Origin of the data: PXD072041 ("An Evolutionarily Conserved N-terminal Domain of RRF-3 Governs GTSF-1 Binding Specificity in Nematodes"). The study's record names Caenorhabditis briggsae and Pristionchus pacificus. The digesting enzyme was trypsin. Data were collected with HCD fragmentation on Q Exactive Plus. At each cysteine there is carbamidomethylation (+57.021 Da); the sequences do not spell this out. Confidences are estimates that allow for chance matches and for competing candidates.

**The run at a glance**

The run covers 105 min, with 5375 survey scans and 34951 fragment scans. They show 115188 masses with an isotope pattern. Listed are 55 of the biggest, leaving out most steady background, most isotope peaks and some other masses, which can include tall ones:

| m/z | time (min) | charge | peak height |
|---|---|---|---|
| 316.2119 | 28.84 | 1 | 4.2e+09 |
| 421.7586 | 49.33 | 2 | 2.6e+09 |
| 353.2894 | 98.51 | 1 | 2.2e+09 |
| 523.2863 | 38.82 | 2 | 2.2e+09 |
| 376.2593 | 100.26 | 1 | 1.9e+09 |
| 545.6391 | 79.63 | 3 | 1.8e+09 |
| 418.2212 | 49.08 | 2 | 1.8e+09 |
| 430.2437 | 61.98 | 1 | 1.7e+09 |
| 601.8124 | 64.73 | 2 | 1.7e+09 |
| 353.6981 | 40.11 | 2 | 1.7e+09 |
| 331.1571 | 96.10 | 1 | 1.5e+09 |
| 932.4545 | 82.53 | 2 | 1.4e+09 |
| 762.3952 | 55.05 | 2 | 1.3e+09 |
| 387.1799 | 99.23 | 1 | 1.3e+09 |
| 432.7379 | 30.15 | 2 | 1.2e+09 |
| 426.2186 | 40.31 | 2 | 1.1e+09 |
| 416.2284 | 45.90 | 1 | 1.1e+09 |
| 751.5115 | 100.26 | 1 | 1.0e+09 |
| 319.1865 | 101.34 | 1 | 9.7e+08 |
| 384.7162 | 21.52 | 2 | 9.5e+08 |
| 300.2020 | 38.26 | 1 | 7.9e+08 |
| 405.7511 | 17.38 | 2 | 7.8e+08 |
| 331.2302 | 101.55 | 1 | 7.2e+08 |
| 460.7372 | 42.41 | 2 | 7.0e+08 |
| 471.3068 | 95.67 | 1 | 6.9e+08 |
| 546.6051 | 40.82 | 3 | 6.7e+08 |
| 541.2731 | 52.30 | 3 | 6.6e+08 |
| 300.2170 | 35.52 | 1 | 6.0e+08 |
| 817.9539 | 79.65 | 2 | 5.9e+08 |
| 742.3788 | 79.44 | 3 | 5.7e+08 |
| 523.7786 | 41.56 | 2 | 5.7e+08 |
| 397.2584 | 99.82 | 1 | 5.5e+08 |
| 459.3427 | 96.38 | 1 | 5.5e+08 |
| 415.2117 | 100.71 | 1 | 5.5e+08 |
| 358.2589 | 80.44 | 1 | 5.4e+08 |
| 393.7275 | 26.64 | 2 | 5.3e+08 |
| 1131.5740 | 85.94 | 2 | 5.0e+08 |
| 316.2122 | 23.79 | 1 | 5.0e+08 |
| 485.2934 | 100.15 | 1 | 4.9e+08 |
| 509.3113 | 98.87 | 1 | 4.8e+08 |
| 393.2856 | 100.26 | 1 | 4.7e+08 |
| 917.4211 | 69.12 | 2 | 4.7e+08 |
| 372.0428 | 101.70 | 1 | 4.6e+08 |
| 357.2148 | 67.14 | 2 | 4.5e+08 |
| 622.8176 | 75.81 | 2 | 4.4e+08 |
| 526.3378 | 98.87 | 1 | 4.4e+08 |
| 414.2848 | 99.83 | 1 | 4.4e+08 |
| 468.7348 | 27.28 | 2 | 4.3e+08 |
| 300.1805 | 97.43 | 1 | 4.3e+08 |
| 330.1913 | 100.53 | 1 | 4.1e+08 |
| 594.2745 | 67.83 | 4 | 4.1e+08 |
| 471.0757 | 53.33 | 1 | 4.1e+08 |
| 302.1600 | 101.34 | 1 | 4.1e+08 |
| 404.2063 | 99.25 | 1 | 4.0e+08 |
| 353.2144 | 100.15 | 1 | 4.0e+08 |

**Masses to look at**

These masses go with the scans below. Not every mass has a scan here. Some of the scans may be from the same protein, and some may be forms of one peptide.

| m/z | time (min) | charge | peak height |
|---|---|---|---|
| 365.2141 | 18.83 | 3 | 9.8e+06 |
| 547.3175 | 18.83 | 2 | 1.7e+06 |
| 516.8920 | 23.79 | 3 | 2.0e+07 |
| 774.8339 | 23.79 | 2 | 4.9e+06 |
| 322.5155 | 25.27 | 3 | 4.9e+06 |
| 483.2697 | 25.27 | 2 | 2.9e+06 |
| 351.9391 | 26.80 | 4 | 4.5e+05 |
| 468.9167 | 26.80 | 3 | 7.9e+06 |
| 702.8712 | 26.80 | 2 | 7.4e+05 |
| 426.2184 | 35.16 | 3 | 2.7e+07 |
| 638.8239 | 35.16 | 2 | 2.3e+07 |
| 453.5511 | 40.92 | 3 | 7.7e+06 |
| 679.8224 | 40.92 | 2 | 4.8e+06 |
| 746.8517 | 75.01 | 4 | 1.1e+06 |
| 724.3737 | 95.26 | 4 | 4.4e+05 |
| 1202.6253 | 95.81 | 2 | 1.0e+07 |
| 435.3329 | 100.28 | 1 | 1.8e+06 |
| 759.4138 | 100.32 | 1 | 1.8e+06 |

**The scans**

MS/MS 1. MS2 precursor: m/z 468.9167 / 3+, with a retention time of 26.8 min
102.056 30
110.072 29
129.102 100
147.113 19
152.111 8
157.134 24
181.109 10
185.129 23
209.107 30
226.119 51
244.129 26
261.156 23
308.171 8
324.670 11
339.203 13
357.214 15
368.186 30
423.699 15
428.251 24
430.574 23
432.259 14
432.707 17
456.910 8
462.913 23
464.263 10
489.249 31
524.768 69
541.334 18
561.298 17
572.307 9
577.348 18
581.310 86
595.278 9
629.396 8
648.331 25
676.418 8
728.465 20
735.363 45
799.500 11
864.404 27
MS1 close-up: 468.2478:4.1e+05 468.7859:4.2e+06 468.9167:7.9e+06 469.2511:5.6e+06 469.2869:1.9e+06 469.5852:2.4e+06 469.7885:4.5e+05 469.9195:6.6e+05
Identified fragments: 147.113: y1 +K, 152.111: y2(2+) +R, 432.259: y3 +E, 561.298: y4 +E, 648.331: y5 +S, 324.670: y5(2+), 735.363: y6 +S, 368.186: y6(2+), 864.404: y7 +E, 432.707: y7(2+), 489.249: y8(2+) +I, 524.768: y9(2+) +A, 581.310: y10(2+) +L, 430.574: y11(3+) +K, 244.129: b2 +DK, 357.214: b3 +L, 428.251: b4 +A, 541.334: b5 +I, 129.102: y1-18, 423.699: y7-18(2+), 572.307: y10-18(2+), 226.119: b2-18, 339.203: b3-18, 462.913: precursor-18(3+), 157.134: int. LA-28, 185.129: int. LA, 102.056: E immonium
Assignment: DKLAIESSEERK
P(correct): 0.99
Competing matches: none found
Source protein: Vit-6 (WBGene00278499, A0A2A6BXK3, Pristionchus pacificus)

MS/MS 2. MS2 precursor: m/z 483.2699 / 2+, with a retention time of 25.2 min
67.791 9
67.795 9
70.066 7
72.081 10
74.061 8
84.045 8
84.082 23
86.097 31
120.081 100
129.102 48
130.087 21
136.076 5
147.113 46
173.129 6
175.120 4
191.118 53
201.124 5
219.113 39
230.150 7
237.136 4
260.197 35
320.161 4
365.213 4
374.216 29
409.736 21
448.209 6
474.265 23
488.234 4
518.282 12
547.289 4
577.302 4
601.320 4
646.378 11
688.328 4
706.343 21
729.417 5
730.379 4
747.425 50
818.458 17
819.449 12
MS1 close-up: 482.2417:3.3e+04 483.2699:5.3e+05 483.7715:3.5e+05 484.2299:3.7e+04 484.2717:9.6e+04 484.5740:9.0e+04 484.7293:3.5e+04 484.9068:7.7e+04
Identified fragments: 147.113: y1 +K, 260.197: y2 +I, 518.282: y4 +EE, 646.378: y5 +K, 747.425: y6 +T, 374.216: y6(2+), 818.458: y7 +A, 409.736: y7(2+), 219.113: b2 +FA, 320.161: b3 +T, 577.302: b5 +KE, 706.343: b6 +E, 129.102: y1-18, 130.087: y1-17, 729.417: y6-18, 365.213: y6-18(2+), 688.328: b6-18, 191.118: a2, 474.265: precursor-18(2+), 230.150: int. TK, 488.234: int. TKEE, 74.061: T immonium, 84.045: E-18 immonium, 84.082: K-17 immonium, 86.097: L/I immonium, 120.081: F immonium
Assignment: FATKEEIK
P(correct): 0.99
Competing matches: none found
Source protein: Vit-6 (WBGene00278499, A0A2A6BXK3, Pristionchus pacificus)

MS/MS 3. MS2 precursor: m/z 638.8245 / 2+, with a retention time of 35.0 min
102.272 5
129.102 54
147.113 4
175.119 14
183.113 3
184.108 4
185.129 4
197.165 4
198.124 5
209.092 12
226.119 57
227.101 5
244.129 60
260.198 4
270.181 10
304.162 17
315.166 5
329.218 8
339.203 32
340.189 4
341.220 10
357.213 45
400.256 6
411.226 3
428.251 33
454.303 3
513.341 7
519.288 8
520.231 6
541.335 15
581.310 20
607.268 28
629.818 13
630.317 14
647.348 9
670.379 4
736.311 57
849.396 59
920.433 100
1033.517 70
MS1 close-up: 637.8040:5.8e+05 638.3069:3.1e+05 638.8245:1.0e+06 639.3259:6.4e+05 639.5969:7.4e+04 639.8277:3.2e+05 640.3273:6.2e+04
Compared with scan 1, the neutral mass is about 128.09 Da lighter. The peaks in common include scan 1's b2, b3, b4 and b5. Shifted by that mass: that scan's y3 to 304.162 (y2 here), y6 to 607.268 (y5 here), y7 to 736.311 (y6 here).
Identified fragments: 175.119: y1 +R, 304.162: y2 +E, 607.268: y5 +SSE, 736.311: y6 +E, 849.396: y7 +I, 920.433: y8 +A, 1033.517: y9 +L, 581.310: y10(2+) +K, 244.129: b2 +DK, 357.213: b3 +L, 428.251: b4 +A, 541.335: b5 +I, 670.379: b6 +E, 226.119: b2-18, 227.101: b2-17, 339.203: b3-18, 340.189: b3-17, 411.226: b4-17, 329.218: a3, 400.256: a4, 513.341: a5, 629.818: precursor-18(2+), 185.129: int. LA, 630.317: precursor-18(2+) isotope
Assignment: DKLAIESSEER
P(correct): 0.99
Competing matches: none found
Source protein: Vit-6 (WBGene00278499, A0A2A6BXK3, Pristionchus pacificus)

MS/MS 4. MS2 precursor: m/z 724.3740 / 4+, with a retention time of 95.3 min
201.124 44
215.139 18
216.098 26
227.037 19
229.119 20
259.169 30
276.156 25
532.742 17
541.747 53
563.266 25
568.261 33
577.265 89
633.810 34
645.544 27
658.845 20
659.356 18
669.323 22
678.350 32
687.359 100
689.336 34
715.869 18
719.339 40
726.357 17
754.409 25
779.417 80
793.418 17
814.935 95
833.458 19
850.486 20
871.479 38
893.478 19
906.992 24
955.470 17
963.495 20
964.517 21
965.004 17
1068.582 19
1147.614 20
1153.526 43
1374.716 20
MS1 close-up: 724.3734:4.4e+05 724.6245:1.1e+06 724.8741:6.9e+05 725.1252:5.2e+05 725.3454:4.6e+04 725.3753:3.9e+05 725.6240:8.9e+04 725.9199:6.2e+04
Identified fragments: 276.156: y2 +EK, 754.409: y6, 1068.582: y9 +NTV, 658.845: y11(2+) +TF, 687.359: y12(2+) +G, 779.417: y14(2+) +LA, 814.935: y15(2+) +A, 871.479: y16(2+) +L, 906.992: y17(2+) +A, 964.517: y18(2+) +D, 216.098: b2 +SQ, 719.339: b6, 541.747: b9(2+) +FTD, 1153.526: b10 +A, 577.265: b10(2+), 633.810: b11(2+) +L, 669.323: b12(2+) +A, 678.350: y12-18(2+), 532.742: b9-18(2+), 568.261: b10-18(2+), 201.124: int. TV, 229.119: int. DI
Assignment: SQM[Oxidation]KDIFTDALALAGTFNTVEHLVEK
P(correct): 0.90
Competing matches: none found
Source protein: Vit-6 (WBGene00278499, A0A2A6BXK3, Pristionchus pacificus)

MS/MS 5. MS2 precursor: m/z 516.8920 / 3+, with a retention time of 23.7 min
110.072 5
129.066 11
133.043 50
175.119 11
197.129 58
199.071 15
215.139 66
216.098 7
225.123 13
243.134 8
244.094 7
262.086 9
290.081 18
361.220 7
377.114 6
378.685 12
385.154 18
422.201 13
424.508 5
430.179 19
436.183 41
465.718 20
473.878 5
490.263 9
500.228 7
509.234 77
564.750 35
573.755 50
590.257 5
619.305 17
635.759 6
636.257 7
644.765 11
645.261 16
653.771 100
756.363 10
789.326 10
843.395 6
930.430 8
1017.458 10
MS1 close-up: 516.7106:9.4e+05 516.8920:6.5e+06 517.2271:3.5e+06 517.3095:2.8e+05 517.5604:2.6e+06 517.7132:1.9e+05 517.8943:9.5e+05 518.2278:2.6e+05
Identified fragments: 175.119: y1 +R, 361.220: y3 +SV, 490.263: y4 +E, 619.305: y5 +E, 756.363: y6 +H, 378.685: y6(2+), 843.395: y7 +S, 422.201: y7(2+), 930.430: y8 +S, 465.718: y8(2+), 1017.458: y9 +S, 509.234: y9(2+), 573.755: y10(2+) +E, 653.771: y11(2+) +C, 436.183: y11(3+), 473.878: y12(3+) +I, 243.134: b2 +EI, 500.228: y9-18(2+), 564.750: y10-18(2+), 644.765: y11-18(2+), 645.261: y11-17(2+), 225.123: b2-18, 385.154: b3-18, 215.139: a2, 262.086: int. CE-28, 290.081: int. CE, 377.114: int. CES, 110.072: H immonium, 133.043: C(cam) immonium
Assignment: EICESSSHEESVR
P(correct): 0.99
Competing matches: none found
Source protein: Vit-6 (WBGene00278499, A0A2A6BXK3, Pristionchus pacificus)

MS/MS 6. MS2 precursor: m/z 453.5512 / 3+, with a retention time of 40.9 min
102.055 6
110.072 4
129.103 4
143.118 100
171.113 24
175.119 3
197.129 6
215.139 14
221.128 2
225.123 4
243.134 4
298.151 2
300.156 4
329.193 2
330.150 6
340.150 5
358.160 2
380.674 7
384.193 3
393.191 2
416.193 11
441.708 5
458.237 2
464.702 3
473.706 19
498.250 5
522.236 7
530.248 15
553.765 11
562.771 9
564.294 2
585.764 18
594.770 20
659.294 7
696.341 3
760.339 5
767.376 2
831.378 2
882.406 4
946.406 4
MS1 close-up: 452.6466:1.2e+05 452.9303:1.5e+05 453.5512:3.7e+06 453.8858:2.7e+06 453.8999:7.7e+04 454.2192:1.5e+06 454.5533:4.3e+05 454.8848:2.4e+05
Identified fragments: 175.119: y1 +R, 393.191: y3 +M[Oxidation]A, 522.236: y4 +E, 659.294: y5 +H, 330.150: y5(2+), 760.339: y6 +T, 380.674: y6(2+), 831.378: y7 +A, 416.193: y7(2+), 946.406: y8 +D, 473.706: y8(2+), 530.248: y9(2+) +L, 594.770: y10(2+) +E, 171.113: b2 +GI, 300.156: b3 +E, 329.193: y3-64, 458.237: y4-64, 298.151: y5-64(2+), 696.341: y6-64, 767.376: y7-64, 384.193: y7-64(2+), 882.406: y8-64, 441.708: y8-64(2+), 464.702: y8-18(2+), 498.250: y9-64(2+), 562.771: y10-64(2+), 585.764: y10-18(2+), 143.118: a2, 215.139: int. IE-28, 225.123: int. IE-18, 243.134: int. IE, 340.150: int. ELD-18, 358.160: int. ELD, 102.055: E immonium, 110.072: H immonium
Assignment: GIELDATHEM[Oxidation]AR
P(correct): 0.99
Competing matches: none found
Source protein: Vit-6 (WBGene00278499, A0A2A6BXK3, Pristionchus pacificus)

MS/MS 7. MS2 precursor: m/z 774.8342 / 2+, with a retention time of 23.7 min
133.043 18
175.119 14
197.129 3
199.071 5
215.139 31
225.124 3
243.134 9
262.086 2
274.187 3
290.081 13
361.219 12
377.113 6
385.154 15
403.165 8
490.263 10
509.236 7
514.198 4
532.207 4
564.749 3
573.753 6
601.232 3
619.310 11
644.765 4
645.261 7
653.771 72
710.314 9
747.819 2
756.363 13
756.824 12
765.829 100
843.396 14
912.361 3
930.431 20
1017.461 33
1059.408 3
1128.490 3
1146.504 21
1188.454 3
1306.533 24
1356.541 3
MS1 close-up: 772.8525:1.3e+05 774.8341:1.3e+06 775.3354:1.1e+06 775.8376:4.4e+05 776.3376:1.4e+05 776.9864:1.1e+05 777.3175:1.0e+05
The same neutral mass as scan 5, in a different charge state and at about the same time. Recurring here: that scan's y5, y6, y7, y8, y9, y9(2+), y10(2+) and y11(2+).
Identified fragments: 175.119: y1 +R, 274.187: y2 +V, 361.219: y3 +S, 490.263: y4 +E, 619.310: y5 +E, 756.363: y6 +H, 843.396: y7 +S, 930.431: y8 +S, 1017.461: y9 +S, 509.236: y9(2+), 1146.504: y10 +E, 573.753: y10(2+), 1306.533: y11 +C, 653.771: y11(2+), 710.314: y12(2+) +I, 243.134: b2 +EI, 403.165: b3 +C, 532.207: b4 +E, 1059.408: b9, 1188.454: b10 +E, 1128.490: y10-18, 564.749: y10-18(2+), 644.765: y11-18(2+), 645.261: y11-17(2+), 225.124: b2-18, 385.154: b3-18, 514.198: b4-18, 601.232: b5-18, 912.361: b8-18, 1356.541: b12-18, 215.139: a2, 765.829: precursor-18(2+), 262.086: int. CE-28, 290.081: int. CE, 377.113: int. CES, 133.043: C(cam) immonium
Assignment: EICESSSHEESVR
P(correct): 0.99
Competing matches: none found
Source protein: Vit-6 (WBGene00278499, A0A2A6BXK3, Pristionchus pacificus)

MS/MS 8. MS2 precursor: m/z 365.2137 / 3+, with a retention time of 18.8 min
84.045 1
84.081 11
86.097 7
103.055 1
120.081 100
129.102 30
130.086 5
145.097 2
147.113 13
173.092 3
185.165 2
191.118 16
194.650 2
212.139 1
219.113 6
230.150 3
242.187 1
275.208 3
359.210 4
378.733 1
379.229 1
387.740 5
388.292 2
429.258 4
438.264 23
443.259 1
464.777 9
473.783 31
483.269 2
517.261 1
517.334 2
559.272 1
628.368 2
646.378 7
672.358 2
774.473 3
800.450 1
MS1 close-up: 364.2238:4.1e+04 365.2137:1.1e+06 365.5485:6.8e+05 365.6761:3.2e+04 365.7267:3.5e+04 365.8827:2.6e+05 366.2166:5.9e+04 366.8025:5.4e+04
Relative to scan 2, the neutral mass is about 128.09 Da heavier. The peaks in common include scan 2's b2 and y1. Shifted by that mass, divided by the ion's charge: that scan's y2 to 388.292 (y3 here), y4 to 646.378 (y5 here), y5 to 774.473 (y6 here), y6(2+) to 438.264 (y7(2+) here), y7(2+) to 473.783 (y8(2+) here).
Identified fragments: 147.113: y1 +K, 275.208: y2 +K, 388.292: y3 +I, 194.650: y3(2+), 517.334: y4 +E, 646.378: y5 +E, 774.473: y6 +K, 387.740: y6(2+), 438.264: y7(2+) +T, 473.783: y8(2+) +A, 219.113: b2 +FA, 129.102: y1-18, 130.086: y1-17, 628.368: y5-18, 378.733: y6-18(2+), 379.229: y6-17(2+), 429.258: y7-18(2+), 464.777: y8-18(2+), 191.118: a2, 359.210: precursor-18(3+), 145.097: int. AT-28, 173.092: int. AT, 212.139: int. TK-18, 230.150: int. TK, 242.187: int. IK, 84.045: E-18 immonium, 84.081: K-17 immonium, 86.097: L/I immonium, 120.081: F immonium
Assignment: FATKEEIKK
P(correct): 0.99
Competing matches: none found
Source protein: Vit-6 (WBGene00278499, A0A2A6BXK3, Pristionchus pacificus)

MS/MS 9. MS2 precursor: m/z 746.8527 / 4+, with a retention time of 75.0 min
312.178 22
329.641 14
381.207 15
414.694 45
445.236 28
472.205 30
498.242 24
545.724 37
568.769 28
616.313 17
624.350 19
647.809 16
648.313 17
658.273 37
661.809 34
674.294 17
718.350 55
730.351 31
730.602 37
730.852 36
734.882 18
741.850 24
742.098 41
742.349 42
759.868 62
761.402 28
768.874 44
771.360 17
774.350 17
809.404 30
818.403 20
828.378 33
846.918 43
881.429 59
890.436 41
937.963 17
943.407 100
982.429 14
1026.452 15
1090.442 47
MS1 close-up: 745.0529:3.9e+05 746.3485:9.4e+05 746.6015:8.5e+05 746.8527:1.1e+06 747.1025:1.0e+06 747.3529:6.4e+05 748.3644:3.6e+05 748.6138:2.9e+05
Identified fragments: 312.178: y2 +HR, 498.242: y4 +GE, 658.273: y5 +C, 329.641: y5(2+), 771.360: y6 +L, 828.378: y7 +G, 414.694: y7(2+), 943.407: y8 +N[Deamidated], 472.205: y8(2+), 1090.442: y9 +M[Oxidation], 545.724: y9(2+), 674.294: y12(2+) +GSL, 774.350: y14(2+) +TV, 624.350: b5, 761.402: b6 +H, 381.207: b6(2+), 445.236: b7(2+) +Q, 568.769: b9(2+) +SC, 661.809: b10(2+) +W, 718.350: b11(2+) +L, 768.874: b12(2+) +T, 818.403: b13(2+) +V, 846.918: b14(2+) +G, 890.436: b15(2+) +S, 742.349: y14-64(2+), 759.868: b12-18(2+), 809.404: b13-18(2+), 881.429: b15-18(2+), 937.963: b16-18(2+), 730.351: precursor-64(4+), 741.850: precursor-18(4+), 742.098: precursor-17(4+), 730.602: precursor-64(4+) isotope, 730.852: precursor-64(4+) 2nd isotope
Assignment: RQPLEHQSCWLTVGSLM[Oxidation]N[Deamidated]GLCGEHR picked at isotope +2
P(correct): 0.90
Competing matches: none found
Source protein: Vit-6 (WBGene00278499, A0A2A6BXK3, Pristionchus pacificus)

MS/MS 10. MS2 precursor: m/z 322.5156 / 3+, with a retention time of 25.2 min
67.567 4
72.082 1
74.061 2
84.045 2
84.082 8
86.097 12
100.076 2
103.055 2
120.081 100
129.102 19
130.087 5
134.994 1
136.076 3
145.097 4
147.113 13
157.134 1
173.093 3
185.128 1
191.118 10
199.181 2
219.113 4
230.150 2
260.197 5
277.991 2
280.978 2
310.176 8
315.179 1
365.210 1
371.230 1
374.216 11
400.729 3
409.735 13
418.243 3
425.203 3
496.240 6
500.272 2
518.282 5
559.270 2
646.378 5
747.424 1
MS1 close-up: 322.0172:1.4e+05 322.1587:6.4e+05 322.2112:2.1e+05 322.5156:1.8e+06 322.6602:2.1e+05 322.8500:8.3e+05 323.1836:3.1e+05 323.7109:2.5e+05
The same neutral mass as scan 2, at another charge and at about the same time. The peaks in common include that scan's b2, y1, y2, y4, y5, y6, y6(2+) and y7(2+).
Identified fragments: 147.113: y1 +K, 74.061: y1(2+), 260.197: y2 +I, 518.282: y4 +EE, 646.378: y5 +K, 747.424: y6 +T, 374.216: y6(2+), 409.735: y7(2+) +A, 219.113: b2 +FA, 129.102: y1-18, 130.087: y1-17, 371.230: y3-18, 500.272: y4-18, 315.179: y5-17(2+), 365.210: y6-18(2+), 400.729: y7-18(2+), 191.118: a2, 145.097: int. AT-28, 173.093: int. AT, 230.150: int. TK, 84.045: E-18 immonium, 84.082: K-17 immonium, 86.097: L/I immonium, 120.081: F immonium
Assignment: FATKEEIK
P(correct): 0.99
Competing matches: none found
Source protein: Vit-6 (WBGene00278499, A0A2A6BXK3, Pristionchus pacificus)

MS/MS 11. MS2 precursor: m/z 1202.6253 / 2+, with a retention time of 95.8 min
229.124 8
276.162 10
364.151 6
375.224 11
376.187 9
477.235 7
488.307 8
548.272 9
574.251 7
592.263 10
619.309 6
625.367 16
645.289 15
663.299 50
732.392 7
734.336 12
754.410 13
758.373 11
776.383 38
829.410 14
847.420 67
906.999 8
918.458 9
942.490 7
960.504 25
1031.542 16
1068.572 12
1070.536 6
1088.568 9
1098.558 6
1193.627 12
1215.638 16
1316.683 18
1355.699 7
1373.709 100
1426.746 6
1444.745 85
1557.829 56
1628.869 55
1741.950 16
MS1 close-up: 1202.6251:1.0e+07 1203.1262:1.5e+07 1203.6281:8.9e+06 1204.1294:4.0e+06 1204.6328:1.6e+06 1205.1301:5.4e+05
Against scan 4, this peptide measures about 490.23 Da lighter. Recurring here: that scan's y6, y9 and y17(2+). Moved by the same mass: that scan's b10 to 663.299 (b6 here).
Identified fragments: 375.224: y3 +VEK, 488.307: y4 +L, 625.367: y5 +H, 754.410: y6 +E, 1068.572: y9 +NTV, 1215.638: y10 +F, 1316.683: y11 +T, 1373.709: y12 +G, 1444.745: y13 +A, 1557.829: y14 +L, 1628.869: y15 +A, 1741.950: y16 +L, 906.999: y17(2+) +A, 376.187: b3 +DIF, 477.235: b4 +T, 592.263: b5 +D, 663.299: b6 +A, 776.383: b7 +L, 847.420: b8 +A, 960.504: b9 +L, 1031.542: b10 +A, 1088.568: b11 +G, 1355.699: y12-18, 1426.746: y13-18, 574.251: b5-18, 645.289: b6-18, 758.373: b7-18, 829.410: b8-18, 942.490: b9-18, 1193.627: precursor-18(2+), 364.151: int. FTD
Assignment: DIFTDALALAGTFNTVEHLVEK
P(correct): 0.99
Competing matches: none found
Source protein: Vit-6 (WBGene00278499, A0A2A6BXK3, Pristionchus pacificus)

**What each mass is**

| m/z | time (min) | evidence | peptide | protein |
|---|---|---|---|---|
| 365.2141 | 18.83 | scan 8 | FATKEEIKK | Vit-6 (A0A2A6BXK3) |
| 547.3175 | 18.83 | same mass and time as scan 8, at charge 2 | FATKEEIKK | Vit-6 (A0A2A6BXK3) |
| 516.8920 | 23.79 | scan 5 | EICESSSHEESVR | Vit-6 (A0A2A6BXK3) |
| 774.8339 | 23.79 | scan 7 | EICESSSHEESVR | Vit-6 (A0A2A6BXK3) |
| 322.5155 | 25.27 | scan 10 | FATKEEIK | Vit-6 (A0A2A6BXK3) |
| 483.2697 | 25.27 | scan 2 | FATKEEIK | Vit-6 (A0A2A6BXK3) |
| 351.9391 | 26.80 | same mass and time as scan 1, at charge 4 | DKLAIESSEERK | Vit-6 (A0A2A6BXK3) |
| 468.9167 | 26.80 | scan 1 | DKLAIESSEERK | Vit-6 (A0A2A6BXK3) |
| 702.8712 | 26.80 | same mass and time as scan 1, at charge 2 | DKLAIESSEERK | Vit-6 (A0A2A6BXK3) |
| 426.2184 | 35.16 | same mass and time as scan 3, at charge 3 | DKLAIESSEER | Vit-6 (A0A2A6BXK3) |
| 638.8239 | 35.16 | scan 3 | DKLAIESSEER | Vit-6 (A0A2A6BXK3) |
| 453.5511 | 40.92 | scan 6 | GIELDATHEM[Oxidation]AR | Vit-6 (A0A2A6BXK3) |
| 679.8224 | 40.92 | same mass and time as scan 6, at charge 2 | GIELDATHEM[Oxidation]AR | Vit-6 (A0A2A6BXK3) |
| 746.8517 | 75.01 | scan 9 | RQPLEHQSCWLTVGSLM[Oxidation]N[Deamidated]GLCGEHR picked at isotope +2 | Vit-6 (A0A2A6BXK3) |
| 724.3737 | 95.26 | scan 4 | SQM[Oxidation]KDIFTDALALAGTFNTVEHLVEK | Vit-6 (A0A2A6BXK3) |
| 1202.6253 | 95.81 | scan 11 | DIFTDALALAGTFNTVEHLVEK | Vit-6 (A0A2A6BXK3) |
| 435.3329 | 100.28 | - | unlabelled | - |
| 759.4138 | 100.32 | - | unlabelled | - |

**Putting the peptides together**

- Scans 1, 2, 3, 4, 5, 6, 7, 8, 9, 10 and 11: 9 peptides of Vit-6 (WBGene00278499, A0A2A6BXK3, Pristionchus pacificus). These scans cover residues 392-403, 410-418, 422-460 and 501-537 of its 1720 residues.